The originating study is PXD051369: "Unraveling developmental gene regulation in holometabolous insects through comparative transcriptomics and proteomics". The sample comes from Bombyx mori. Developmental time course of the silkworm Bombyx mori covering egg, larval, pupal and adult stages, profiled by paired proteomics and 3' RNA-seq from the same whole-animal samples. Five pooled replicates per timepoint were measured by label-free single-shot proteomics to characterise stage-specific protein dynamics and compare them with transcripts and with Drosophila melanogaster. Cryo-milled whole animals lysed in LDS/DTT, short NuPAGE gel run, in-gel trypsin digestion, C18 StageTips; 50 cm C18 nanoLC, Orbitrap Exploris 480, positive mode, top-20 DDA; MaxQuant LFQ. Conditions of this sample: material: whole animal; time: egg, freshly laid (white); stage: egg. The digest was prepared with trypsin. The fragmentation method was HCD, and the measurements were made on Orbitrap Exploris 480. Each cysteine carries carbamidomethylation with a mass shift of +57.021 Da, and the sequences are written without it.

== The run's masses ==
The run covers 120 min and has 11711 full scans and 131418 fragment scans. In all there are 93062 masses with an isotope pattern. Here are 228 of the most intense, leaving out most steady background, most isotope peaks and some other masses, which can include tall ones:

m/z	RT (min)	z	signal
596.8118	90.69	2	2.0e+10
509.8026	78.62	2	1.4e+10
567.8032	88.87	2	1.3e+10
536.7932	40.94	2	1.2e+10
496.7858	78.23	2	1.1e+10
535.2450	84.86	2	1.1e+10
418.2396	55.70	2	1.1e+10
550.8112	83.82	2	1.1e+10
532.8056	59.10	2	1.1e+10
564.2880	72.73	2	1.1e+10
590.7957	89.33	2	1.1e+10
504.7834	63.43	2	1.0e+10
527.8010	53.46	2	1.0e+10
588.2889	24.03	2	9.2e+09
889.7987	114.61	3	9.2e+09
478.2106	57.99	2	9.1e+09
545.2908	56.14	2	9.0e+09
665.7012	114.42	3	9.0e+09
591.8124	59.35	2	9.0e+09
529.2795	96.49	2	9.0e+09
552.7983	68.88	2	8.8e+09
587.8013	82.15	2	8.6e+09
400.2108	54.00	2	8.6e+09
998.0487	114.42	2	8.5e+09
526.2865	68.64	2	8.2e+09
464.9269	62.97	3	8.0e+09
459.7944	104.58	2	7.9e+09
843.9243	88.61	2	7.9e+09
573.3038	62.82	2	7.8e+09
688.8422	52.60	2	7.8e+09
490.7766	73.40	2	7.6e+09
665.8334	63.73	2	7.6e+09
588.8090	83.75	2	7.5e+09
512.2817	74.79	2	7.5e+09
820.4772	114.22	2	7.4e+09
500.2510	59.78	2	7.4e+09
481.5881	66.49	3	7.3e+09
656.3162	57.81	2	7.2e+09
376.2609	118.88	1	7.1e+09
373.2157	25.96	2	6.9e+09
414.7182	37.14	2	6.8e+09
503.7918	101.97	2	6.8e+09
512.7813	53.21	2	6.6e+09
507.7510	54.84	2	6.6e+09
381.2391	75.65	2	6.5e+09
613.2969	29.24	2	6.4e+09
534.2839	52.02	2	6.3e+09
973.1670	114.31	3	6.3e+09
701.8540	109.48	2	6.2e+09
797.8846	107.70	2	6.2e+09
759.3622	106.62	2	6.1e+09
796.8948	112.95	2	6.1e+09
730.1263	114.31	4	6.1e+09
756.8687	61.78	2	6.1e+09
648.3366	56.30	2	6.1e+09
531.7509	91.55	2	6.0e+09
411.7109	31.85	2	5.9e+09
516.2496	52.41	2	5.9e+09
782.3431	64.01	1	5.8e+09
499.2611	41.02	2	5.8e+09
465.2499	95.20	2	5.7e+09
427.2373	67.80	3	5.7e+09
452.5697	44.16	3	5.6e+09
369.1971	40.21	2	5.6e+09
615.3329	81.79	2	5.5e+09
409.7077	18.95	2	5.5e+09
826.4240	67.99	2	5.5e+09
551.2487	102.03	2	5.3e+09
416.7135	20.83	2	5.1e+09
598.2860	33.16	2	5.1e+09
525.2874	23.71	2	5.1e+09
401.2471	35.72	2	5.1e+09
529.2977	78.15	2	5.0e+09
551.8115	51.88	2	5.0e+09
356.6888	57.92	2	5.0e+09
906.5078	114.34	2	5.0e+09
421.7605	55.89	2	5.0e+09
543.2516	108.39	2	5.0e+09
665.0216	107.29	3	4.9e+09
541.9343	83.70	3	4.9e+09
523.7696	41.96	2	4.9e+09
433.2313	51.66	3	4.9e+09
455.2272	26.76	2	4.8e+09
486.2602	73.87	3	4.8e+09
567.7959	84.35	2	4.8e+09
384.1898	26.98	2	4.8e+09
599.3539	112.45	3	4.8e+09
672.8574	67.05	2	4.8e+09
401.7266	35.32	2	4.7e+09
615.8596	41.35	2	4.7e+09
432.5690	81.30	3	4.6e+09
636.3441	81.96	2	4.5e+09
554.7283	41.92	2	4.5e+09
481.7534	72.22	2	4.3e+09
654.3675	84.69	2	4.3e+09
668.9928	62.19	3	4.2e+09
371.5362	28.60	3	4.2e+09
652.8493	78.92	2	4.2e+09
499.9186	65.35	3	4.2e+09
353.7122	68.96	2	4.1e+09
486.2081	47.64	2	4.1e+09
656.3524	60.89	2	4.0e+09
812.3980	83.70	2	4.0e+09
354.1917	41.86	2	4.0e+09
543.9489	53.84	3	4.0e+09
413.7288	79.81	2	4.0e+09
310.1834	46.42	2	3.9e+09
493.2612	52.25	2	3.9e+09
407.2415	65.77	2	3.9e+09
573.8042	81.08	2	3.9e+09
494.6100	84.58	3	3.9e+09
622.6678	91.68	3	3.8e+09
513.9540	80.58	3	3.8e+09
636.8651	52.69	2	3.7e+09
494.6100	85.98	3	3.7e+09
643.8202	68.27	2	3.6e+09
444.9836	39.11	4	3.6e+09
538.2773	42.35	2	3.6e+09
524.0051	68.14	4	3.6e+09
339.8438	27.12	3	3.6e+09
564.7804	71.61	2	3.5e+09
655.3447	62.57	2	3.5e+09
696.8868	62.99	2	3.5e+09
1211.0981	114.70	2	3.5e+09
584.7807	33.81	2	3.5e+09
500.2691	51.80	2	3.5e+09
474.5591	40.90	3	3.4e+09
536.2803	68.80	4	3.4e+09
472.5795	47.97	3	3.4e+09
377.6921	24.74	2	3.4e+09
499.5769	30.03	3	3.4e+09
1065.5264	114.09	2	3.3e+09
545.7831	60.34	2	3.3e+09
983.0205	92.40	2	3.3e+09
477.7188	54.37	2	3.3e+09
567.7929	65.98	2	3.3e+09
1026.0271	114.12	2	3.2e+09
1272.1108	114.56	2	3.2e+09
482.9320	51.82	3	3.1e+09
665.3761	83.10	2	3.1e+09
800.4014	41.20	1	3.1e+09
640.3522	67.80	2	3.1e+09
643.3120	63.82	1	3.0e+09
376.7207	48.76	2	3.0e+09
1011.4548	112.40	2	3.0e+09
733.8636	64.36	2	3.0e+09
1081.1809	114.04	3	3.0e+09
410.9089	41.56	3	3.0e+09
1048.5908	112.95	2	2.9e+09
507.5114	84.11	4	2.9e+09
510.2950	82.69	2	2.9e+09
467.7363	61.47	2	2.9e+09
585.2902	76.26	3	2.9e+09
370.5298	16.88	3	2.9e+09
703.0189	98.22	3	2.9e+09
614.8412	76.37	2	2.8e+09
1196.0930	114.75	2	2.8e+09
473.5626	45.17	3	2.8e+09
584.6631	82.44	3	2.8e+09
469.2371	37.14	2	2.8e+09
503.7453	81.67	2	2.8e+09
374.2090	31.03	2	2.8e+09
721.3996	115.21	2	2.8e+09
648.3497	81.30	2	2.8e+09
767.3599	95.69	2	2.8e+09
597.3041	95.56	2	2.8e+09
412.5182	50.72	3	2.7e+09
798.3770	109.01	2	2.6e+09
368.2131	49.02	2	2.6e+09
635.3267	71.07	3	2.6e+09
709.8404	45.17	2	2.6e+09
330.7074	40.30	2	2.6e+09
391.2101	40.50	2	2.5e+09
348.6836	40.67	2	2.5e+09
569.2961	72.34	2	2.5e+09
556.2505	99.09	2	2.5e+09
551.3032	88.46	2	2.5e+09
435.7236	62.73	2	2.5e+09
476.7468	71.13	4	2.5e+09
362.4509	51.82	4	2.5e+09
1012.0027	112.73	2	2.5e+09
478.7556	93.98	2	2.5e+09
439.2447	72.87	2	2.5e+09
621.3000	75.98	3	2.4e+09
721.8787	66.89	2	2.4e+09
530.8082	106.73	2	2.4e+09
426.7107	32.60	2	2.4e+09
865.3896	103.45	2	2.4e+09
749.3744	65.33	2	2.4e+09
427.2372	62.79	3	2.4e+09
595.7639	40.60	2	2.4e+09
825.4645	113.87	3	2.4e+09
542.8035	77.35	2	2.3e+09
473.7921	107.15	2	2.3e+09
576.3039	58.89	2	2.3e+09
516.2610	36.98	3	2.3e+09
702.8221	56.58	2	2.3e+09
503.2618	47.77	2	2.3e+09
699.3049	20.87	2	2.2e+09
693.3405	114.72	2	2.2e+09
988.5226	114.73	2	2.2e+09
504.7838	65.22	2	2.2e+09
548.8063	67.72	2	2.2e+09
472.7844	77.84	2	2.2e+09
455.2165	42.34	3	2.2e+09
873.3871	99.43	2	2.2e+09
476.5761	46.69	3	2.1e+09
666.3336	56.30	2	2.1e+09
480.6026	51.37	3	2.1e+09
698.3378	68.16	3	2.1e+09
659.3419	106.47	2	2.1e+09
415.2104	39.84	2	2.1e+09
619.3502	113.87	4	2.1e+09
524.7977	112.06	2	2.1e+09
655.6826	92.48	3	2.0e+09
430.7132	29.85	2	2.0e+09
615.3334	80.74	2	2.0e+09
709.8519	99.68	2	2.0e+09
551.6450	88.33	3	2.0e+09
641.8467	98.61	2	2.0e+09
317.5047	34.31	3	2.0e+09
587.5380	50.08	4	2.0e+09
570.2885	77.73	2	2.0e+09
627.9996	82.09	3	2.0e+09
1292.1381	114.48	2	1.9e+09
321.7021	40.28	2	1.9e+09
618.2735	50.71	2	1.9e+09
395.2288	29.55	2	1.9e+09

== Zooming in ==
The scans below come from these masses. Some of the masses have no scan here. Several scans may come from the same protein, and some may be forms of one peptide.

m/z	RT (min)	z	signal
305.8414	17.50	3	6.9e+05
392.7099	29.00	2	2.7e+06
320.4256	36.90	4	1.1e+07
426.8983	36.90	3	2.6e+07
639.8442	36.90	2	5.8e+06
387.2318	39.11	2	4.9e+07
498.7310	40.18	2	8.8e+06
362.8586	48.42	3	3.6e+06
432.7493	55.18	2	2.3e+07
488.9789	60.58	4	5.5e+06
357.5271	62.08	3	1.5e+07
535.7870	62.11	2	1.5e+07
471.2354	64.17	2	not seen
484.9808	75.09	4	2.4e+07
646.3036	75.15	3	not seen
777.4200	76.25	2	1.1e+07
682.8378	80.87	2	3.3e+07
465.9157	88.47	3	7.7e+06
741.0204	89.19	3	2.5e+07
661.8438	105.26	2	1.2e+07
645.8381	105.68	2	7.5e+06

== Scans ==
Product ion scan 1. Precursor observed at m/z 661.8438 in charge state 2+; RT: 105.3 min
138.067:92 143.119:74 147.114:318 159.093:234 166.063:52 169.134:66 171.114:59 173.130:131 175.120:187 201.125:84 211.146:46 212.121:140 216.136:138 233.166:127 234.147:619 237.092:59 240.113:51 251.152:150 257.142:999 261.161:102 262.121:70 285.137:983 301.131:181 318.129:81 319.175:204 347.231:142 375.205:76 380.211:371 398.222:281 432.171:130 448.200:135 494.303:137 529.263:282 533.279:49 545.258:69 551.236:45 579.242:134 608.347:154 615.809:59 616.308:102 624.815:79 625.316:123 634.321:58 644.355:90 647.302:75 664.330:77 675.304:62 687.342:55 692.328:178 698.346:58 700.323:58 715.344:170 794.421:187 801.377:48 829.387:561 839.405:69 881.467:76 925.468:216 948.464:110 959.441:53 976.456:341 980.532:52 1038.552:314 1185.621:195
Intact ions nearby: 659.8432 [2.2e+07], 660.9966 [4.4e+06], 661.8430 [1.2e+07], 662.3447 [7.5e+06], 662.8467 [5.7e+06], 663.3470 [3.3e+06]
Rank 1: HFIMWNFISK (0.99)
From: ATP synthase subunit a (ATPase6, Q9MID8)
Ions assigned:
138.067 92 none
143.119 74 none
147.114 318 y1
159.093 234 immonium W
166.063 52 none
169.134 66 none
171.114 59 none
173.130 131 internal-IS-CO
175.120 187 none
201.125 84 internal-IS
211.146 46 none
212.121 140 none
216.136 138 y2-H2O
233.166 127 internal-FI-CO
234.147 619 y2
237.092 59 none
240.113 51 none
251.152 150 none
257.142 999 a2
261.161 102 internal-FI
262.121 70 internal-NF
285.137 983 b2
301.131 181 internal-WN
318.129 81 internal-MW
319.175 204 none
347.231 142 y3
375.205 76 internal-NFI
380.211 371 b3-H2O
398.222 281 b3
432.171 130 internal-MWN
448.200 135 internal-WNF
494.303 137 y4
529.263 282 b4
533.279 49 none
545.258 69 internal-IMWN
551.236 45 none
579.242 134 internal-MWNF
608.347 154 y5
615.809 59 none
616.308 102 none
624.815 79 none
625.316 123 none
634.321 58 none
644.355 90 none
647.302 75 none
664.330 77 none
675.304 62 none
687.342 55 none
692.328 178 none
698.346 58 none
700.323 58 none
715.344 170 b5
794.421 187 y6
801.377 48 none
829.387 561 b6
839.405 69 none
881.467 76 none
925.468 216 y7
948.464 110 a7
959.441 53 none
976.456 341 b7
980.532 52 none
1038.552 314 y8
1185.621 195 y9

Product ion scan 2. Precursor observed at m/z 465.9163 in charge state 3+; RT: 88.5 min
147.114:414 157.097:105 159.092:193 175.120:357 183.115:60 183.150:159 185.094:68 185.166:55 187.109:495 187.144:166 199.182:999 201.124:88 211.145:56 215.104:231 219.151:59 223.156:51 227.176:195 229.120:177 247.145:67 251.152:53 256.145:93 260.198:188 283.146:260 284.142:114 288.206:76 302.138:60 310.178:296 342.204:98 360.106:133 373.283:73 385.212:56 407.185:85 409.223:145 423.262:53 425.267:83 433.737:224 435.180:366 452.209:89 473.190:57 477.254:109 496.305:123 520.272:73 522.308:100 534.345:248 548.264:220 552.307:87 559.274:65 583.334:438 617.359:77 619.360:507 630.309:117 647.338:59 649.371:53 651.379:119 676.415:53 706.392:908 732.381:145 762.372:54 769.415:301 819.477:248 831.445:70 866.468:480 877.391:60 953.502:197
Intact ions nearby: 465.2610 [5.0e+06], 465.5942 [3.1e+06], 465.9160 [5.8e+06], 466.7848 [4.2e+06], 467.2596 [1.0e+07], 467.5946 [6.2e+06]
Rank 1: QWHLVDDELLK (0.99)
From: 1,4-alpha-glucan branching enzyme (A0A8R2GAR6)
Ions assigned:
147.114 414 y1
157.097 105 none
159.092 193 immonium W
175.120 357 none
183.115 60 none
183.150 159 none
185.094 68 none
185.166 55 none
187.109 495 none
187.144 166 y3 2+
199.182 999 none
201.124 88 none
211.145 56 none
215.104 231 none
219.151 59 none
223.156 51 none
227.176 195 none
229.120 177 none
247.145 67 none
251.152 53 none
256.145 93 none
260.198 188 y2
283.146 260 b4 2+
284.142 114 none
288.206 76 none
302.138 60 none
310.178 296 none
342.204 98 none
360.106 133 internal-DDE
373.283 73 y3
385.212 56 none
407.185 85 none
409.223 145 none
423.262 53 none
425.267 83 none
433.737 224 none
435.180 366 b3-NH3
452.209 89 b3
473.190 57 internal-DDEL
477.254 109 none
496.305 123 none
520.272 73 none
522.308 100 none
534.345 248 none
548.264 220 b4-NH3
552.307 87 none
559.274 65 none
583.334 438 none
617.359 77 y5
619.360 507 none
630.309 117 none
647.338 59 b5-NH3
649.371 53 none
651.379 119 none
676.415 53 none
706.392 908 none
732.381 145 y6
762.372 54 b6-NH3
769.415 301 none
819.477 248 none
831.445 70 y7
866.468 480 none
877.391 60 b7-NH3
953.502 197 none
Probably co-isolated: LLDVSPWSAHLR (3+), giving 175.120 is y1, 227.176 is b2, 288.206 is y2, 342.204 is b3, 425.267 is y3, 496.305 is y4, 583.334 is y5, 769.415 is y6, 866.468 is y7, 953.502 is y8

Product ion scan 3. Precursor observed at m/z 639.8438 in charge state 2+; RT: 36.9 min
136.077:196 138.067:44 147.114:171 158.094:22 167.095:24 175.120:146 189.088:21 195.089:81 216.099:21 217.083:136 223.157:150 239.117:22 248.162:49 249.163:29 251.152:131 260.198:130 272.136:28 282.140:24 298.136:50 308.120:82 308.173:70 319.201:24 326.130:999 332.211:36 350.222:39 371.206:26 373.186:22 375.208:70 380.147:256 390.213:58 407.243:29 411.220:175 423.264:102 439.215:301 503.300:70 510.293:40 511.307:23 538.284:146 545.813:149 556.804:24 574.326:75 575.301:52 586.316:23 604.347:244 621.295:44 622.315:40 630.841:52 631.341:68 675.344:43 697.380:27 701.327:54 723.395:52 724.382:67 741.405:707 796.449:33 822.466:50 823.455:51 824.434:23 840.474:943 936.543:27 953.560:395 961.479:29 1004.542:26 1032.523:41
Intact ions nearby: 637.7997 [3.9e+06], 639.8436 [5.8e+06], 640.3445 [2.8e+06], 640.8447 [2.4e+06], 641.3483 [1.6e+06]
Rank 1: MGHIVHTLTNR (0.99)
From: 1,4-alpha-glucan branching enzyme (A0A8R2GAR6)
Ions assigned:
136.077 196 none
138.067 44 none
147.114 171 none
158.094 22 y1-NH3
167.095 24 internal-GH-CO
175.120 146 y1
189.088 21 none
195.089 81 internal-GH
216.099 21 internal-TN
217.083 136 none
223.157 150 internal-HI-CO
239.117 22 internal-HT
248.162 49 none
249.163 29 none
251.152 131 internal-HI
260.198 130 none
272.136 28 y2-NH3
282.140 24 none
298.136 50 a3
308.120 82 b3-H2O
308.173 70 internal-GHI
319.201 24 none
326.130 999 b3
332.211 36 none
350.222 39 internal-HIV
371.206 26 y6 2+
373.186 22 y3-NH3
375.208 70 none
380.147 256 none
390.213 58 y3
407.243 29 internal-GHIV
411.220 175 a4
423.264 102 none
439.215 301 b4
503.300 70 y4
510.293 40 none
511.307 23 none
538.284 146 b5
545.813 149 y9 2+
556.804 24 none
574.326 75 y10 2+
575.301 52 none
586.316 23 none
604.347 244 y5
621.295 44 none
622.315 40 none
630.841 52 prec-H2O 2+
631.341 68 prec-H2O 2+ iso1
675.344 43 b6
697.380 27 none
701.327 54 none
723.395 52 y6-H2O
724.382 67 y6-NH3
741.405 707 y6
796.449 33 none
822.466 50 y7-H2O
823.455 51 y7-NH3
824.434 23 none
840.474 943 y7
936.543 27 none
953.560 395 y8
961.479 29 none
1004.542 26 none
1032.523 41 none

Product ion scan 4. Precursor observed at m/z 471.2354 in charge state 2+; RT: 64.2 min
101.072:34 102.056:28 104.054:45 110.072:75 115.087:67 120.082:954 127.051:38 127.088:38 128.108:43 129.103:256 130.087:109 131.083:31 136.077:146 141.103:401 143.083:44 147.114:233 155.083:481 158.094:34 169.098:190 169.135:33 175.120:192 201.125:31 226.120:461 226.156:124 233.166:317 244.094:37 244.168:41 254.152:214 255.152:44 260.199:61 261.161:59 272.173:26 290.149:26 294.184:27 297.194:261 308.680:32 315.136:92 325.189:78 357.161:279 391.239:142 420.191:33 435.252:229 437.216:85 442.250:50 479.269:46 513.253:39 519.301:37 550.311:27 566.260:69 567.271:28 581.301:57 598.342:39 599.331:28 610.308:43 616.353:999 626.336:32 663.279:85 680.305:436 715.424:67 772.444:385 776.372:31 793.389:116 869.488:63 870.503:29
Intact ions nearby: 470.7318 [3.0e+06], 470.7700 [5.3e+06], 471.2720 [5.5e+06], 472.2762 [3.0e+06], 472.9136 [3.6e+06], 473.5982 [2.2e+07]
Rank 1: FLNEFDR selected as M+1 (0.99)
From: 1,4-alpha-glucan branching enzyme (A0A8R2GAR6)
Ions assigned:
101.072 34 none
102.056 28 immonium E
104.054 45 none
110.072 75 none
115.087 67 none
120.082 954 immonium F
127.051 38 none
127.088 38 none
128.108 43 none
129.103 256 none
130.087 109 none
131.083 31 none
136.077 146 none
141.103 401 none
143.083 44 none
147.114 233 none
155.083 481 none
158.094 34 y1-NH3
169.098 190 none
169.135 33 none
175.120 192 y1
201.125 31 none
226.120 461 none
226.156 124 none
233.166 317 a2
244.094 37 none
244.168 41 none
254.152 214 none
255.152 44 none
260.199 61 none
261.161 59 b2
272.173 26 none
290.149 26 y2
294.184 27 none
297.194 261 none
308.680 32 none
315.136 92 none
325.189 78 none
357.161 279 none
391.239 142 none
420.191 33 y3-NH3
435.252 229 none
437.216 85 y3
442.250 50 none
479.269 46 none
513.253 39 none
519.301 37 none
550.311 27 none
566.260 69 y4
567.271 28 none
581.301 57 none
598.342 39 none
599.331 28 none
610.308 43 none
616.353 999 none
626.336 32 none
663.279 85 y5-NH3
680.305 436 y5
715.424 67 none
772.444 385 none
776.372 31 y6-NH3
793.389 116 y6
869.488 63 none
870.503 29 none

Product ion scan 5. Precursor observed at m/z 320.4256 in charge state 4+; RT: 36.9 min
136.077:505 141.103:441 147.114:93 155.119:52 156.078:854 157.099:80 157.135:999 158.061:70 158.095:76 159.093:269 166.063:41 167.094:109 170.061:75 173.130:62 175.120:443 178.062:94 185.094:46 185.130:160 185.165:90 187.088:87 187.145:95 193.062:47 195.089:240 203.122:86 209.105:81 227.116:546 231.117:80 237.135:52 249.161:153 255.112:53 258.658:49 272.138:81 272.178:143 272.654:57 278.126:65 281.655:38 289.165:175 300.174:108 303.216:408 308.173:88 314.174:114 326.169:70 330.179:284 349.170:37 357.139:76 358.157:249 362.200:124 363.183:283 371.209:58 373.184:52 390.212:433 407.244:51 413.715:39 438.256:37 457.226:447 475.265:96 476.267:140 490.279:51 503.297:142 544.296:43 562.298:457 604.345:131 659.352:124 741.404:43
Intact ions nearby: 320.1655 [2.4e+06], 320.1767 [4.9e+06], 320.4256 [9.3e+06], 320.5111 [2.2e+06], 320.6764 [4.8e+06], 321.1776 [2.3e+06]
Same neutral mass as scan 3, in a different charge state and at about the same time. Shared peaks include that scan's y1, y3, y4, y5, y6 and y6 2+.
Rank 1: MGHIVHTLTNR (0.99)
From: 1,4-alpha-glucan branching enzyme (A0A8R2GAR6)
Ions assigned:
136.077 505 none
141.103 441 none
147.114 93 none
155.119 52 none
156.078 854 none
157.099 80 none
157.135 999 none
158.061 70 none
158.095 76 y1-NH3
159.093 269 none
166.063 41 none
167.094 109 none
170.061 75 none
173.130 62 none
175.120 443 y1
178.062 94 none
185.094 46 none
185.130 160 none
185.165 90 none
187.088 87 none
187.145 95 none
193.062 47 none
195.089 240 none
203.122 86 none
209.105 81 none
227.116 546 none
231.117 80 none
237.135 52 none
249.161 153 none
255.112 53 none
258.658 49 none
272.138 81 y2-NH3
272.178 143 none
272.654 57 none
278.126 65 none
281.655 38 none
289.165 175 y2
300.174 108 none
303.216 408 none
308.173 88 none
314.174 114 none
326.169 70 none
330.179 284 none
349.170 37 none
357.139 76 none
358.157 249 none
362.200 124 y6-H2O 2+
363.183 283 none
371.209 58 y6 2+
373.184 52 y3-NH3
390.212 433 y3
407.244 51 none
413.715 39 none
438.256 37 none
457.226 447 none
475.265 96 none
476.267 140 none
490.279 51 none
503.297 142 y4
544.296 43 none
562.298 457 none
604.345 131 y5
659.352 124 none
741.404 43 y6

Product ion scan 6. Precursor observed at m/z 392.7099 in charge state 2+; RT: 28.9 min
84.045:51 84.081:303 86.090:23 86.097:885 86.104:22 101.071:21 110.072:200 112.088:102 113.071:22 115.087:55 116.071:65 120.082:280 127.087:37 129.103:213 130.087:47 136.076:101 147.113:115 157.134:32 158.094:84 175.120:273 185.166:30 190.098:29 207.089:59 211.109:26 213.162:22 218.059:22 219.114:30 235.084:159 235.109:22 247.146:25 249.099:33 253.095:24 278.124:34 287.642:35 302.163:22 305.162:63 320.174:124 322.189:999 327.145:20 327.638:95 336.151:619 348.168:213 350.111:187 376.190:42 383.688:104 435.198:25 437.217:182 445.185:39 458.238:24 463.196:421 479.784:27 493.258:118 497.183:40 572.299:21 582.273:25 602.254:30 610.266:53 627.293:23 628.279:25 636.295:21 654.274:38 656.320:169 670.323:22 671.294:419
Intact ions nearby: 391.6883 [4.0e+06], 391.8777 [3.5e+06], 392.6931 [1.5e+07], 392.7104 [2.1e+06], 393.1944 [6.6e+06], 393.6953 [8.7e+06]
Rank 1: KYGGFGR (0.90)
From: 1,4-alpha-glucan branching enzyme (A0A8R2GAR6)
Ions assigned:
84.045 51 none
84.081 303 immonium K-NH3
86.090 23 none
86.097 885 none
86.104 22 none
101.071 21 none
110.072 200 none
112.088 102 immonium R-NH3
113.071 22 none
115.087 55 none
116.071 65 none
120.082 280 immonium F
127.087 37 none
129.103 213 none
130.087 47 none
136.076 101 immonium Y
147.113 115 none
157.134 32 none
158.094 84 y1-NH3
175.120 273 y1
185.166 30 none
190.098 29 none
207.089 59 none
211.109 26 none
213.162 22 none
218.059 22 none
219.114 30 none
235.084 159 none
235.109 22 none
247.146 25 none
249.099 33 none
253.095 24 none
278.124 34 none
287.642 35 none
302.163 22 none
305.162 63 none
320.174 124 none
322.189 999 none
327.145 20 none
327.638 95 none
336.151 619 none
348.168 213 none
350.111 187 none
376.190 42 none
383.688 104 none
435.198 25 none
437.217 182 none
445.185 39 none
458.238 24 none
463.196 421 none
479.784 27 none
493.258 118 y5
497.183 40 none
572.299 21 none
582.273 25 none
602.254 30 none
610.266 53 none
627.293 23 none
628.279 25 none
636.295 21 none
654.274 38 none
656.320 169 y6
670.323 22 none
671.294 419 none

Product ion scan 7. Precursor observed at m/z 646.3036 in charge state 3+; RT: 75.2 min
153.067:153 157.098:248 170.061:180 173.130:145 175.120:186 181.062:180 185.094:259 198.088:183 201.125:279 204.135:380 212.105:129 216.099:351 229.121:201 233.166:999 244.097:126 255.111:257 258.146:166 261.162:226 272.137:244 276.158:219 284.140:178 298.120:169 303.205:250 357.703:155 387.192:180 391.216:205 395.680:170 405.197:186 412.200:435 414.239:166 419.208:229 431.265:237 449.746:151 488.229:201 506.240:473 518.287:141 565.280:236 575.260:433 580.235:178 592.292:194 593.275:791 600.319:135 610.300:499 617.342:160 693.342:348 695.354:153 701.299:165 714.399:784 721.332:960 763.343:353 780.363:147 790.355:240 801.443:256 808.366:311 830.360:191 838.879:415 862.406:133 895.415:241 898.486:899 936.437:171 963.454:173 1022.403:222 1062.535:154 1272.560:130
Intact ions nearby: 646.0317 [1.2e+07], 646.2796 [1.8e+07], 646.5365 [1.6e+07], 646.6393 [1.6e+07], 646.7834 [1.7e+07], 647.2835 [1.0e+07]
Rank 1: FLNEFDRDMNHLEEK (0.90)
From: 1,4-alpha-glucan branching enzyme (A0A8R2GAR6)
Ions assigned:
153.067 153 none
157.098 248 none
170.061 180 none
173.130 145 none
175.120 186 none
181.062 180 none
185.094 259 none
198.088 183 none
201.125 279 none
204.135 380 none
212.105 129 none
216.099 351 none
229.121 201 none
233.166 999 a2
244.097 126 none
255.111 257 none
258.146 166 y2-H2O
261.162 226 b2
272.137 244 none
276.158 219 y2
284.140 178 none
298.120 169 none
303.205 250 none
357.703 155 none
387.192 180 y3-H2O
391.216 205 none
395.680 170 none
405.197 186 y3
412.200 435 none
414.239 166 none
419.208 229 none
431.265 237 none
449.746 151 none
488.229 201 none
506.240 473 none
518.287 141 y4
565.280 236 none
575.260 433 none
580.235 178 none
592.292 194 none
593.275 791 none
600.319 135 none
610.300 499 none
617.342 160 none
693.342 348 none
695.354 153 none
701.299 165 none
714.399 784 none
721.332 960 none
763.343 353 none
780.363 147 none
790.355 240 none
801.443 256 none
808.366 311 none
830.360 191 y13-NH3 2+
838.879 415 y13 2+
862.406 133 none
895.415 241 y14 2+
898.486 899 none
936.437 171 none
963.454 173 none
1022.403 222 none
1062.535 154 none
1272.560 130 none

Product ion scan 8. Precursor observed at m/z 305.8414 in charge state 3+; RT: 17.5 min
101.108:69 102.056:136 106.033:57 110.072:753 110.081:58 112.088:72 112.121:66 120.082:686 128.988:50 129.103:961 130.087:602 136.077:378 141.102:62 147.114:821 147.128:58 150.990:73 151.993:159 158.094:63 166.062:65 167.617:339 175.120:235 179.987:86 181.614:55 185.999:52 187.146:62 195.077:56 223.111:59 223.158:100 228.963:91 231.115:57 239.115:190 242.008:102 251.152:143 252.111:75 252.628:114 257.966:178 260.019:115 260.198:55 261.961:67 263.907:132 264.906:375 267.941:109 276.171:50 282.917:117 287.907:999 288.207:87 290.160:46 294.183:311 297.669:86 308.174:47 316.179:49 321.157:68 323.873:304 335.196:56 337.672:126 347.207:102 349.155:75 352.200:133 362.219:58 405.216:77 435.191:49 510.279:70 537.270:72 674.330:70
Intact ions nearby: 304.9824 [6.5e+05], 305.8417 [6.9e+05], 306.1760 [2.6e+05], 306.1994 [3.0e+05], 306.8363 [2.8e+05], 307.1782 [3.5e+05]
Rank 1: KLHNEFK (0.90)
From: ATP synthase subunit a (ATPase6, Q9MID8)
Ions assigned:
101.108 69 a1
102.056 136 immonium E
106.033 57 none
110.072 753 immonium H
110.081 58 none
112.088 72 none
112.121 66 none
120.082 686 immonium F
128.988 50 none
129.103 961 y1-H2O
130.087 602 y1-NH3
136.077 378 none
141.102 62 none
147.114 821 y1
147.128 58 none
150.990 73 none
151.993 159 none
158.094 63 none
166.062 65 none
167.617 339 none
175.120 235 none
179.987 86 none
181.614 55 b3-NH3 2+
185.999 52 none
187.146 62 none
195.077 56 none
223.111 59 none
223.158 100 none
228.963 91 none
231.115 57 none
239.115 190 none
242.008 102 none
251.152 143 none
252.111 75 none
252.628 114 none
257.966 178 none
260.019 115 none
260.198 55 none
261.961 67 none
263.907 132 none
264.906 375 none
267.941 109 none
276.171 50 y2-H2O
282.917 117 none
287.907 999 none
288.207 87 none
290.160 46 none
294.183 311 y2
297.669 86 none
308.174 47 none
316.179 49 none
321.157 68 none
323.873 304 none
335.196 56 none
337.672 126 y5 2+
347.207 102 none
349.155 75 none
352.200 133 none
362.219 58 b3-NH3
405.216 77 y3-H2O
435.191 49 none
510.279 70 none
537.270 72 y4
674.330 70 y5

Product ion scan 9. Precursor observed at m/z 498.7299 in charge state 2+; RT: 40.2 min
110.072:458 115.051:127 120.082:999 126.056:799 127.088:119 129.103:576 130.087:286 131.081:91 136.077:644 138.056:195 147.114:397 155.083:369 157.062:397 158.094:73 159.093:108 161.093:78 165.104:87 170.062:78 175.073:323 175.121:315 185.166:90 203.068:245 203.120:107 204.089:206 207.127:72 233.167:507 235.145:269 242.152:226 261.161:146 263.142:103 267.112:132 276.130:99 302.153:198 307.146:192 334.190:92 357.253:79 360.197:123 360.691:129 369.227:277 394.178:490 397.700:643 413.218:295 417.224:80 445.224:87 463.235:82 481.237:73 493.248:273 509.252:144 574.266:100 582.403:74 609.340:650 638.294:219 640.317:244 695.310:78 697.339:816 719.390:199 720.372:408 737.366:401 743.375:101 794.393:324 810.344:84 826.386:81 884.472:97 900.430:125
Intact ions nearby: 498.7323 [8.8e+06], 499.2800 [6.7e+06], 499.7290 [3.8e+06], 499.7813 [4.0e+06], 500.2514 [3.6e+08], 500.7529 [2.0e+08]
Rank 1: SDPGFVSCK (0.99)
From: 1,4-alpha-glucan branching enzyme (A0A8R2GAR6)
Ions assigned:
110.072 458 none
115.051 127 none
120.082 999 immonium F
126.056 799 none
127.088 119 none
129.103 576 y1-H2O
130.087 286 y1-NH3
131.081 91 none
136.077 644 none
138.056 195 none
147.114 397 y1
155.083 369 none
157.062 397 none
158.094 73 none
159.093 108 none
161.093 78 none
165.104 87 none
170.062 78 none
175.073 323 a2
175.121 315 none
185.166 90 none
203.068 245 b2
203.120 107 none
204.089 206 none
207.127 72 none
233.167 507 none
235.145 269 none
242.152 226 none
261.161 146 none
263.142 103 none
267.112 132 none
276.130 99 none
302.153 198 internal-PGF
307.146 192 y2
334.190 92 none
357.253 79 none
360.197 123 none
360.691 129 none
369.227 277 none
394.178 490 y3
397.700 643 y7 2+
413.218 295 none
417.224 80 none
445.224 87 none
463.235 82 none
481.237 73 none
493.248 273 y4
509.252 144 none
574.266 100 none
582.403 74 none
609.340 650 none
638.294 219 none
640.317 244 y5
695.310 78 none
697.339 816 y6
719.390 199 none
720.372 408 none
737.366 401 none
743.375 101 none
794.393 324 y7
810.344 84 none
826.386 81 none
884.472 97 none
900.430 125 none

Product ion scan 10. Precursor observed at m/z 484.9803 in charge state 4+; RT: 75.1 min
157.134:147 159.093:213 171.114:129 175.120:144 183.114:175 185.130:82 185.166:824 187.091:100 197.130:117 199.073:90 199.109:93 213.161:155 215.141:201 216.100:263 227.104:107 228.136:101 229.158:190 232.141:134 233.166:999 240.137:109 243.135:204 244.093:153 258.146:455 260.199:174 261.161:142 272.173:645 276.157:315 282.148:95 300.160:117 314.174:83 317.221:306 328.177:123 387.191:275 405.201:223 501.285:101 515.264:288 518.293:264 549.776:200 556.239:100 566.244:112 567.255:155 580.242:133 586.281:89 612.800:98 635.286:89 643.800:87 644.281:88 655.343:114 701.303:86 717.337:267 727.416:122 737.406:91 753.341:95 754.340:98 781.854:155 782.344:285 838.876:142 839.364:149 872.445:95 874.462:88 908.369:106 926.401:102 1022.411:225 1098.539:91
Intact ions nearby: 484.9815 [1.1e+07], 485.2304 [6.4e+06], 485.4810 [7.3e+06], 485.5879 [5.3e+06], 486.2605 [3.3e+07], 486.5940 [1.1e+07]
The same neutral mass as scan 7, at another charge and at about the same time. Shared peaks include scan 7's b2, y2, y3, y4 and y13 2+.
Rank 1: FLNEFDRDMNHLEEK (0.99)
From: 1,4-alpha-glucan branching enzyme (A0A8R2GAR6)
Ions assigned:
157.134 147 none
159.093 213 none
171.114 129 none
175.120 144 none
183.114 175 none
185.130 82 none
185.166 824 none
187.091 100 none
197.130 117 none
199.073 90 none
199.109 93 none
213.161 155 none
215.141 201 none
216.100 263 none
227.104 107 none
228.136 101 none
229.158 190 none
232.141 134 none
233.166 999 a2
240.137 109 none
243.135 204 none
244.093 153 none
258.146 455 y2-H2O
260.199 174 none
261.161 142 b2
272.173 645 none
276.157 315 y2
282.148 95 none
300.160 117 none
314.174 83 none
317.221 306 none
328.177 123 y5 2+
387.191 275 y3-H2O
405.201 223 y3
501.285 101 none
515.264 288 none
518.293 264 y4
549.776 200 none
556.239 100 none
566.244 112 none
567.255 155 none
580.242 133 none
586.281 89 y9 2+
612.800 98 none
635.286 89 y10-NH3 2+
643.800 87 y10 2+
644.281 88 none
655.343 114 y5
701.303 86 b11-H2O 2+
717.337 267 y11 2+
727.416 122 none
737.406 91 none
753.341 95 none
754.340 98 none
781.854 155 y12 2+
782.344 285 none
838.876 142 y13 2+
839.364 149 none
872.445 95 none
874.462 88 none
908.369 106 none
926.401 102 none
1022.411 225 none
1098.539 91 none

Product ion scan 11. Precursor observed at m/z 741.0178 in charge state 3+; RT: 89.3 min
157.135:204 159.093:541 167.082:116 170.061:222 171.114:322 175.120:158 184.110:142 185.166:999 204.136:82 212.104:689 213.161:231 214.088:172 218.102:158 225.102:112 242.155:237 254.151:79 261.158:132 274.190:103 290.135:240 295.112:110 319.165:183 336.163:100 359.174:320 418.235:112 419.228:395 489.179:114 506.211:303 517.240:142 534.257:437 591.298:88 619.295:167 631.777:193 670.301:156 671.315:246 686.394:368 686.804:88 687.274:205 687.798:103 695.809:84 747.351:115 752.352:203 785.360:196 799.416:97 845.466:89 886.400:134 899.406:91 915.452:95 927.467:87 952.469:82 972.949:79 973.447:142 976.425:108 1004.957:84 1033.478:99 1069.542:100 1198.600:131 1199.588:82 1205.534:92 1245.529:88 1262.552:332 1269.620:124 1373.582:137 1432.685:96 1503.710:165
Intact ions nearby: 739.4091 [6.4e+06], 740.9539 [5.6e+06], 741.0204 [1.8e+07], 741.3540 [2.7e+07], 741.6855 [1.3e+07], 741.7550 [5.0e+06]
Rank 1: WMEGTIAYAESHDQALVGDK (0.90)
From: 1,4-alpha-glucan branching enzyme (A0A8R2GAR6)
Ions assigned:
157.135 204 none
159.093 541 immonium W
167.082 116 none
170.061 222 none
171.114 322 none
175.120 158 none
184.110 142 none
185.166 999 none
204.136 82 none
212.104 689 none
213.161 231 none
214.088 172 none
218.102 158 none
225.102 112 none
242.155 237 none
254.151 79 none
261.158 132 none
274.190 103 none
290.135 240 a2
295.112 110 none
319.165 183 y3
336.163 100 none
359.174 320 none
418.235 112 y4
419.228 395 none
489.179 114 none
506.211 303 none
517.240 142 none
534.257 437 none
591.298 88 none
619.295 167 none
631.777 193 none
670.301 156 none
671.315 246 none
686.394 368 none
686.804 88 none
687.274 205 none
687.798 103 none
695.809 84 none
747.351 115 none
752.352 203 none
785.360 196 none
799.416 97 none
845.466 89 none
886.400 134 none
899.406 91 none
915.452 95 none
927.467 87 none
952.469 82 y18 2+
972.949 79 none
973.447 142 none
976.425 108 none
1004.957 84 none
1033.478 99 none
1069.542 100 y10
1198.600 131 y11
1199.588 82 none
1205.534 92 none
1245.529 88 none
1262.552 332 none
1269.620 124 y12
1373.582 137 none
1432.685 96 y13
1503.710 165 y14

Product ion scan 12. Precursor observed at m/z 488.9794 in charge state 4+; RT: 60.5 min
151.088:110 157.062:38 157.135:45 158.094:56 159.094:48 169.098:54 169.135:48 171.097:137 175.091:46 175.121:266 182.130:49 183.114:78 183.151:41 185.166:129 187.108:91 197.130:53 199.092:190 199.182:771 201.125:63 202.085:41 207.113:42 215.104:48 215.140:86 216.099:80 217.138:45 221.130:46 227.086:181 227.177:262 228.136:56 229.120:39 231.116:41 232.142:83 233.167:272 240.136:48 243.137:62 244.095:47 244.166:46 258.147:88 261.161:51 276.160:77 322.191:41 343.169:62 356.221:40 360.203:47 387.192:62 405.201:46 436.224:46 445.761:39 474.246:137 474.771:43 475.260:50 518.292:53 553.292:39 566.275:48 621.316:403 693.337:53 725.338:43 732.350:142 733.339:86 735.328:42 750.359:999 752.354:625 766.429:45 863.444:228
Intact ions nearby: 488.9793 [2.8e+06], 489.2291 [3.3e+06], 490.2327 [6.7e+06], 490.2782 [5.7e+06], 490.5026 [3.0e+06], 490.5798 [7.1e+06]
Against scan 10, the neutral mass is about 16.00 Da heavier. Shared peaks include that scan's b2, y2, y3 and y4. Moved by the same mass, divided by the ion's charge: scan 10's y11 2+ to 725.338.
Rank 1: FLNEFDRDM(ox)NHLEEK (0.90)
From: 1,4-alpha-glucan branching enzyme (A0A8R2GAR6)
Ions assigned:
151.088 110 none
157.062 38 none
157.135 45 none
158.094 56 none
159.094 48 none
169.098 54 none
169.135 48 none
171.097 137 none
175.091 46 none
175.121 266 none
182.130 49 none
183.114 78 none
183.151 41 none
185.166 129 none
187.108 91 none
197.130 53 none
199.092 190 none
199.182 771 none
201.125 63 none
202.085 41 none
207.113 42 none
215.104 48 none
215.140 86 none
216.099 80 none
217.138 45 none
221.130 46 none
227.086 181 none
227.177 262 none
228.136 56 none
229.120 39 none
231.116 41 none
232.142 83 none
233.167 272 a2
240.136 48 none
243.137 62 none
244.095 47 none
244.166 46 none
258.147 88 y2-H2O
261.161 51 b2
276.160 77 y2
322.191 41 none
343.169 62 none
356.221 40 none
360.203 47 none
387.192 62 y3-H2O
405.201 46 y3
436.224 46 none
445.761 39 none
474.246 137 none
474.771 43 none
475.260 50 none
518.292 53 y4
553.292 39 none
566.275 48 none
621.316 403 none
693.337 53 y11-CH4SO 2+
725.338 43 y11 2+
732.350 142 none
733.339 86 none
735.328 42 none
750.359 999 none
752.354 625 none
766.429 45 none
863.444 228 none

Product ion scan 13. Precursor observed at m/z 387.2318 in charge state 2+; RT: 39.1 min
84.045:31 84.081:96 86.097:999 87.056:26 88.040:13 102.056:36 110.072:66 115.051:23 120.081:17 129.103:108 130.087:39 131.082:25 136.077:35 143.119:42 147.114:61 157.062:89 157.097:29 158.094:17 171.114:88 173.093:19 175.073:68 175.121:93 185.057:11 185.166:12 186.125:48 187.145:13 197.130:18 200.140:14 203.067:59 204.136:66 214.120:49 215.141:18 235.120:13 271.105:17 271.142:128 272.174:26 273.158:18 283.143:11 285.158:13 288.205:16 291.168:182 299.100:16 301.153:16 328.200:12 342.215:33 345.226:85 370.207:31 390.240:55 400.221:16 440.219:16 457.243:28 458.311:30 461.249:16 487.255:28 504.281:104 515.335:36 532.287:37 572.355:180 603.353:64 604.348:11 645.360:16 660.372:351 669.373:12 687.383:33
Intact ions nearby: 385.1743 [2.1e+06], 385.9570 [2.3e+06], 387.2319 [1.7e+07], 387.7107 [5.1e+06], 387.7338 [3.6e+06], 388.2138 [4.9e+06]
Rank 1: IGVNVSGK (0.99)
From: 1,4-alpha-glucan branching enzyme (A0A8R2GAR6)
Ions assigned:
84.045 31 none
84.081 96 immonium K-NH3
86.097 999 immonium L/I
87.056 26 immonium N
88.040 13 none
102.056 36 none
110.072 66 none
115.051 23 none
120.081 17 none
129.103 108 y1-H2O
130.087 39 y1-NH3
131.082 25 none
136.077 35 none
143.119 42 a2
147.114 61 y1
157.062 89 none
157.097 29 internal-GV
158.094 17 none
171.114 88 b2
173.093 19 none
175.073 68 none
175.121 93 none
185.057 11 none
185.166 12 none
186.125 48 y2-H2O
187.145 13 none
197.130 18 none
200.140 14 none
203.067 59 none
204.136 66 y2
214.120 49 internal-VN
215.141 18 none
235.120 13 none
271.105 17 none
271.142 128 internal-GVN
272.174 26 none
273.158 18 y3-H2O
283.143 11 internal-NVS-H2O
285.158 13 none
288.205 16 none
291.168 182 y3
299.100 16 none
301.153 16 internal-NVS
328.200 12 none
342.215 33 none
345.226 85 none
370.207 31 none
390.240 55 y4
400.221 16 internal-VNVS
440.219 16 none
457.243 28 none
458.311 30 none
461.249 16 none
487.255 28 y5-NH3
504.281 104 y5
515.335 36 none
532.287 37 none
572.355 180 none
603.353 64 y6
604.348 11 none
645.360 16 none
660.372 351 y7
669.373 12 none
687.383 33 none

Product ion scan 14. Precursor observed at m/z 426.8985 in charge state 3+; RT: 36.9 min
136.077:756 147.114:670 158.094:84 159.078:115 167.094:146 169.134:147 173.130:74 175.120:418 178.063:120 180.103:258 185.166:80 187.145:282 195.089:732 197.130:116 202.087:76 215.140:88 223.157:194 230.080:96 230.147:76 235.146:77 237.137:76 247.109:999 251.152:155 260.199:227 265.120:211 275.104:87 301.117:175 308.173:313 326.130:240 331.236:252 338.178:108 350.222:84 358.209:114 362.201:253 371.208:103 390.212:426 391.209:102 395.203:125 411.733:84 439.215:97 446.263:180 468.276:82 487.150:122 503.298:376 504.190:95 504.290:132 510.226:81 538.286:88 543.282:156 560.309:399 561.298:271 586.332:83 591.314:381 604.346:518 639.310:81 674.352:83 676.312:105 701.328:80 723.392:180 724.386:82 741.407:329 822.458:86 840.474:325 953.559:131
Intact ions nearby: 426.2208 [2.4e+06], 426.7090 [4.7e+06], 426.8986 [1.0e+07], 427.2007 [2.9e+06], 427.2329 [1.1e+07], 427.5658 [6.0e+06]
The same neutral mass as scan 5, in a different charge state and at about the same time. Recurring here: that scan's y1, y3, y4, y5, y6 and y6 2+.
Rank 1: MGHIVHTLTNR (0.99)
From: 1,4-alpha-glucan branching enzyme (A0A8R2GAR6)
Ions assigned:
136.077 756 none
147.114 670 none
158.094 84 y1-NH3
159.078 115 none
167.094 146 none
169.134 147 none
173.130 74 none
175.120 418 y1
178.063 120 none
180.103 258 none
185.166 80 none
187.145 282 none
195.089 732 none
197.130 116 none
202.087 76 none
215.140 88 none
223.157 194 none
230.080 96 none
230.147 76 none
235.146 77 none
237.137 76 none
247.109 999 none
251.152 155 none
260.199 227 none
265.120 211 none
275.104 87 none
301.117 175 none
308.173 313 internal-GHI
326.130 240 b3
331.236 252 none
338.178 108 b6 2+
350.222 84 internal-HIV
358.209 114 none
362.201 253 y6-H2O 2+
371.208 103 y6 2+
390.212 426 y3
391.209 102 none
395.203 125 none
411.733 84 y7-H2O 2+
439.215 97 b4
446.263 180 none
468.276 82 y8-H2O 2+
487.150 122 none
503.298 376 y4
504.190 95 none
504.290 132 none
510.226 81 none
538.286 88 b5
543.282 156 none
560.309 399 none
561.298 271 none
586.332 83 y5-H2O
591.314 381 none
604.346 518 y5
639.310 81 none
674.352 83 none
676.312 105 none
701.328 80 none
723.392 180 y6-H2O
724.386 82 y6-NH3
741.407 329 y6
822.458 86 y7-H2O
840.474 325 y7
953.559 131 y8

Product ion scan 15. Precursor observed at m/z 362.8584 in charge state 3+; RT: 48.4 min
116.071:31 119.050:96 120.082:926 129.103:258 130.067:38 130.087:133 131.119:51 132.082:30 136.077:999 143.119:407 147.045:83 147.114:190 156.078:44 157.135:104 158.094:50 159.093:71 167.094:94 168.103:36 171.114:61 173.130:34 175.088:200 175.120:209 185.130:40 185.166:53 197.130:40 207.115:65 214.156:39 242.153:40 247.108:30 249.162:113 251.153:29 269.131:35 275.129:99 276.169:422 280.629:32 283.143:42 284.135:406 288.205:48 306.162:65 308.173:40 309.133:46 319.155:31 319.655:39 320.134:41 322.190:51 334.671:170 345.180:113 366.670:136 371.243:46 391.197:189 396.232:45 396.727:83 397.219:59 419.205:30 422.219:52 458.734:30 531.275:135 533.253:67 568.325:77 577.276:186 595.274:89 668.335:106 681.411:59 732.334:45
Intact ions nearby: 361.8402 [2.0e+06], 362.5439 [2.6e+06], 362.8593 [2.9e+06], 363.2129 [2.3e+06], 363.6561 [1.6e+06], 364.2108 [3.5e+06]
Rank 1: GLALHCM(ox)IR (0.90)
From: 1,4-alpha-glucan branching enzyme (A0A8R2GAR6)
Ions assigned:
116.071 31 none
119.050 96 none
120.082 926 none
129.103 258 none
130.067 38 none
130.087 133 none
131.119 51 none
132.082 30 none
136.077 999 none
143.119 407 a2
147.045 83 none
147.114 190 none
156.078 44 none
157.135 104 none
158.094 50 y1-NH3
159.093 71 none
167.094 94 none
168.103 36 none
171.114 61 b2
173.130 34 none
175.088 200 none
175.120 209 y1
185.130 40 none
185.166 53 none
197.130 40 none
207.115 65 none
214.156 39 a3
242.153 40 b3
247.108 30 none
249.162 113 none
251.153 29 none
269.131 35 none
275.129 99 none
276.169 422 none
280.629 32 none
283.143 42 none
284.135 406 none
288.205 48 y2
306.162 65 none
308.173 40 none
309.133 46 none
319.155 31 none
319.655 39 none
320.134 41 none
322.190 51 none
334.671 170 y5-CH4SO 2+
345.180 113 none
366.670 136 y5 2+
371.243 46 y3-CH4SO
391.197 189 none
396.232 45 none
396.727 83 none
397.219 59 none
419.205 30 none
422.219 52 none
458.734 30 y7 2+
531.275 135 y4-CH4SO
533.253 67 none
568.325 77 none
577.276 186 none
595.274 89 y4
668.335 106 y5-CH4SO
681.411 59 none
732.334 45 y5

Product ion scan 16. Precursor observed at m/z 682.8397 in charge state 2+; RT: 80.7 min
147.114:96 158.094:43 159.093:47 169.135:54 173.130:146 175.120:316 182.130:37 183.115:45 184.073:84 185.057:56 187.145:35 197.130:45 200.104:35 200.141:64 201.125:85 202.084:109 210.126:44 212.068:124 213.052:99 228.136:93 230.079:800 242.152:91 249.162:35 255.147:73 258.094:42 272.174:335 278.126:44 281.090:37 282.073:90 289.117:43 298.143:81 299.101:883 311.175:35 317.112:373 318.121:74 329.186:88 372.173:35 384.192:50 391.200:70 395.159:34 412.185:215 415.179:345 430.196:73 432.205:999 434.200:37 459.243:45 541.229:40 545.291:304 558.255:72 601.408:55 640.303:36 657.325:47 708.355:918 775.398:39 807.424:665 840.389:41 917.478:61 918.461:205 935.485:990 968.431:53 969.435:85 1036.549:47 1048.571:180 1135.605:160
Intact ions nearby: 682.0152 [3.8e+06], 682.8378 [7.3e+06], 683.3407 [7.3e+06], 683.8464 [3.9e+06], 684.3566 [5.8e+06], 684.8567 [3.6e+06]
Rank 1: NDSIQVYIPCR (0.98)
From: 1,4-alpha-glucan branching enzyme (A0A8R2GAR6)
Ions assigned:
147.114 96 none
158.094 43 y1-NH3
159.093 47 none
169.135 54 none
173.130 146 internal-SI-CO
175.120 316 y1
182.130 37 none
183.115 45 internal-SI-H2O
184.073 84 none
185.057 56 none
187.145 35 none
197.130 45 none
200.104 35 none
200.141 64 internal-QV-CO
201.125 85 internal-SI
202.084 109 a2
210.126 44 none
212.068 124 b2-H2O
213.052 99 b2-NH3
228.136 93 internal-QV
230.079 800 b2
242.152 91 internal-IQ
249.162 35 none
255.147 73 none
258.094 42 internal-PC
272.174 335 none
278.126 44 none
281.090 37 none
282.073 90 none
289.117 43 a3
298.143 81 none
299.101 883 b3-H2O
311.175 35 internal-SIQ-H2O
317.112 373 b3
318.121 74 none
329.186 88 internal-SIQ
372.173 35 none
384.192 50 none
391.200 70 internal-QVY
395.159 34 none
412.185 215 b4-H2O
415.179 345 y3-NH3
430.196 73 b4
432.205 999 y3
434.200 37 none
459.243 45 none
541.229 40 b5-NH3
545.291 304 y4
558.255 72 b5
601.408 55 none
640.303 36 b6-NH3
657.325 47 b6
708.355 918 y5
775.398 39 none
807.424 665 y6
840.389 41 none
917.478 61 none
918.461 205 y7-NH3
935.485 990 y7
968.431 53 none
969.435 85 none
1036.549 47 none
1048.571 180 y8
1135.605 160 y9

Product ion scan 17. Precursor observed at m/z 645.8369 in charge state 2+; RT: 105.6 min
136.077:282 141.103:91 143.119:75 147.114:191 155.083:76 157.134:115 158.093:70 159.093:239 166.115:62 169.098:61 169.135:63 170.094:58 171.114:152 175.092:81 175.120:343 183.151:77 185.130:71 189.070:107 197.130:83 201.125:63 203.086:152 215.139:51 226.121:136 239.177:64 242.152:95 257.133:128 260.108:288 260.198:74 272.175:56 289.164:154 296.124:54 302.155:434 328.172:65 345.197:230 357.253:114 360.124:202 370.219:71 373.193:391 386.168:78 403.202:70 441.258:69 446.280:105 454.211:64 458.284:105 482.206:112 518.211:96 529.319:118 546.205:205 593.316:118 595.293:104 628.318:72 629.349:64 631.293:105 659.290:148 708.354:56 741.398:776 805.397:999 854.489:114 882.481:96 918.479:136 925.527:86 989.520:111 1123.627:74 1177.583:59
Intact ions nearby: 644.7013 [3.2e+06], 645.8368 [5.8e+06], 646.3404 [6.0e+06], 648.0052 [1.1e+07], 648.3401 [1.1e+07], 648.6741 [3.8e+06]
Rank 1: LGMAIPDM(ox)WIK (0.99)
From: 1,4-alpha-glucan branching enzyme (A0A8R2GAR6)
Ions assigned:
136.077 282 none
141.103 91 none
143.119 75 a2
147.114 191 y1
155.083 76 none
157.134 115 none
158.093 70 none
159.093 239 immonium W
166.115 62 none
169.098 61 none
169.135 63 none
170.094 58 none
171.114 152 b2
175.092 81 none
175.120 343 none
183.151 77 none
185.130 71 none
189.070 107 none
197.130 83 none
201.125 63 none
203.086 152 none
215.139 51 none
226.121 136 none
239.177 64 none
242.152 95 none
257.133 128 none
260.108 288 internal-GMA
260.198 74 y2
272.175 56 none
289.164 154 none
296.124 54 none
302.155 434 b3
328.172 65 none
345.197 230 a4
357.253 114 none
360.124 202 internal-PDM(ox)
370.219 71 none
373.193 391 b4
386.168 78 none
403.202 70 y6 2+
441.258 69 none
446.280 105 y3
454.211 64 none
458.284 105 none
482.206 112 none
518.211 96 none
529.319 118 y4-CH4SO
546.205 205 internal-PDM(ox)W
593.316 118 y4
595.293 104 none
628.318 72 none
629.349 64 none
631.293 105 none
659.290 148 internal-PDM(ox)WI
708.354 56 none
741.398 776 y6-CH4SO
805.397 999 y6
854.489 114 y7-CH4SO
882.481 96 none
918.479 136 y7
925.527 86 y8-CH4SO
989.520 111 y8
1123.627 74 none
1177.583 59 y10

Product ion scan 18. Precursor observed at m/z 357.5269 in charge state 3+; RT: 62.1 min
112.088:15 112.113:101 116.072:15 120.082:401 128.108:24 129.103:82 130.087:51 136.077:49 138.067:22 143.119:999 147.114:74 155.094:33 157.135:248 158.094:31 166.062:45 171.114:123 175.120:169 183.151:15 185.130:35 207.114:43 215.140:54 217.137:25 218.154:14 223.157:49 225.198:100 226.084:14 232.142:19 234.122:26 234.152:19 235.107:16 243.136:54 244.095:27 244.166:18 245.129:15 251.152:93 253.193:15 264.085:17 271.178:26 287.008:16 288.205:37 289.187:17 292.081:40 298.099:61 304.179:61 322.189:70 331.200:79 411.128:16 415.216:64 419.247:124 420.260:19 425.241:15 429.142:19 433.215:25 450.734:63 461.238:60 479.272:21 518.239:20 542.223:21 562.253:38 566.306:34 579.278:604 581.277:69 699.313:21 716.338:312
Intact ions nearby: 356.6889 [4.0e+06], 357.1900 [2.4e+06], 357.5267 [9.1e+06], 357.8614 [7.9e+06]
Compared with scan 15, this peptide measures about 15.99 Da lighter. Shared peaks include that scan's b2, y1 and y2. Moved by the same mass, divided by the ion's charge: scan 15's y4 to 579.278, y5 to 716.338, y7 2+ to 450.734.
Rank 1: GLALHCMIR (0.99)
From: 1,4-alpha-glucan branching enzyme (A0A8R2GAR6)
Ions assigned:
112.088 15 immonium R-NH3
112.113 101 none
116.072 15 none
120.082 401 none
128.108 24 none
129.103 82 none
130.087 51 none
136.077 49 none
138.067 22 none
143.119 999 a2
147.114 74 none
155.094 33 none
157.135 248 internal-LA-CO
158.094 31 y1-NH3
166.062 45 none
171.114 123 b2
175.120 169 y1
183.151 15 none
185.130 35 internal-LA
207.114 43 none
215.140 54 none
217.137 25 none
218.154 14 none
223.157 49 internal-LH-CO
225.198 100 none
226.084 14 none
232.142 19 none
234.122 26 none
234.152 19 none
235.107 16 none
243.136 54 none
244.095 27 none
244.166 18 none
245.129 15 none
251.152 93 internal-LH
253.193 15 none
264.085 17 internal-CM-CO
271.178 26 y2-NH3
287.008 16 none
288.205 37 y2
289.187 17 none
292.081 40 internal-CM
298.099 61 internal-HC
304.179 61 none
322.189 70 internal-ALH
331.200 79 none
411.128 16 none
415.216 64 y6 2+
419.247 124 y3
420.260 19 none
425.241 15 none
429.142 19 internal-HCM
433.215 25 none
450.734 63 y7 2+
461.238 60 none
479.272 21 none
518.239 20 none
542.223 21 internal-LHCM
562.253 38 y4-NH3
566.306 34 none
579.278 604 y4
581.277 69 none
699.313 21 y5-NH3
716.338 312 y5

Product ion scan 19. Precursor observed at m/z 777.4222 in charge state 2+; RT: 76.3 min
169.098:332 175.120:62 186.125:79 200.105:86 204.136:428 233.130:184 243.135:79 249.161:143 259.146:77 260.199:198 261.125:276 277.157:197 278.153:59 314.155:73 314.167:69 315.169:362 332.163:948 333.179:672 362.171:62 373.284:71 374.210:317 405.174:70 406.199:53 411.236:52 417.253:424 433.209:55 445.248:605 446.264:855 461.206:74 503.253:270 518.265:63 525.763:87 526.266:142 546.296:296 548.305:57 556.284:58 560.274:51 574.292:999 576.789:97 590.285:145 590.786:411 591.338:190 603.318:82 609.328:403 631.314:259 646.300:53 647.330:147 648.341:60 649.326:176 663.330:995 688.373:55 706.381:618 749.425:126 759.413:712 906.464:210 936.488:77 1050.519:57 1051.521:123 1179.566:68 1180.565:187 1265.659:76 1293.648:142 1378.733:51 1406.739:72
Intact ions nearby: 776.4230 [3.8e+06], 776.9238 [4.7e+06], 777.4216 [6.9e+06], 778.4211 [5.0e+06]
Rank 1: unassigned

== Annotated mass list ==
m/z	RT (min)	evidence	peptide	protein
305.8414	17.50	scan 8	KLHNEFK	ATPase6
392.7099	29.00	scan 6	KYGGFGR	1,4-alpha-glucan branching enzyme (A0A8R2GAR6)
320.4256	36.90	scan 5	MGHIVHTLTNR	1,4-alpha-glucan branching enzyme (A0A8R2GAR6)
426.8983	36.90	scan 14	MGHIVHTLTNR	1,4-alpha-glucan branching enzyme (A0A8R2GAR6)
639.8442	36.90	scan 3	MGHIVHTLTNR	1,4-alpha-glucan branching enzyme (A0A8R2GAR6)
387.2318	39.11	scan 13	IGVNVSGK	1,4-alpha-glucan branching enzyme (A0A8R2GAR6)
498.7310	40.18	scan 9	SDPGFVSCK	1,4-alpha-glucan branching enzyme (A0A8R2GAR6)
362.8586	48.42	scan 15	GLALHCM(ox)IR	1,4-alpha-glucan branching enzyme (A0A8R2GAR6)
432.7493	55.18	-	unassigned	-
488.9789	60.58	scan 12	FLNEFDRDM(ox)NHLEEK	1,4-alpha-glucan branching enzyme (A0A8R2GAR6)
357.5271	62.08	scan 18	GLALHCMIR	1,4-alpha-glucan branching enzyme (A0A8R2GAR6)
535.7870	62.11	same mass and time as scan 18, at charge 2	GLALHCMIR	1,4-alpha-glucan branching enzyme (A0A8R2GAR6)
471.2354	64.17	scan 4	FLNEFDR selected as M+1	1,4-alpha-glucan branching enzyme (A0A8R2GAR6)
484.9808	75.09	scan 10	FLNEFDRDMNHLEEK	1,4-alpha-glucan branching enzyme (A0A8R2GAR6)
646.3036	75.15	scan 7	FLNEFDRDMNHLEEK	1,4-alpha-glucan branching enzyme (A0A8R2GAR6)
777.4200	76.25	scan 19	unassigned	-
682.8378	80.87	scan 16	NDSIQVYIPCR	1,4-alpha-glucan branching enzyme (A0A8R2GAR6)
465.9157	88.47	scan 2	QWHLVDDELLK	1,4-alpha-glucan branching enzyme (A0A8R2GAR6)
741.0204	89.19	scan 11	WMEGTIAYAESHDQALVGDK	1,4-alpha-glucan branching enzyme (A0A8R2GAR6)
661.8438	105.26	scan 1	HFIMWNFISK	ATPase6
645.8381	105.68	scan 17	LGMAIPDM(ox)WIK	1,4-alpha-glucan branching enzyme (A0A8R2GAR6)

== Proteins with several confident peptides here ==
- Scans 1 and 8: 2 peptides of ATP synthase subunit a (ATPase6, Q9MID8). These scans cover residues 43-59 of its 225 residues.
- Scans 2, 3, 4, 5, 6, 7, 9, 10, 11, 12, 13, 14, 15, 16, 17 and 18: 11 peptides of 1,4-alpha-glucan branching enzyme (A0A8R2GAR6). These scans cover residues 420-430, 442-452, 454-473, 501-509, 551-561, 564-578, 584-592, 623-630, 641-647 and 666-676 of its 684 residues.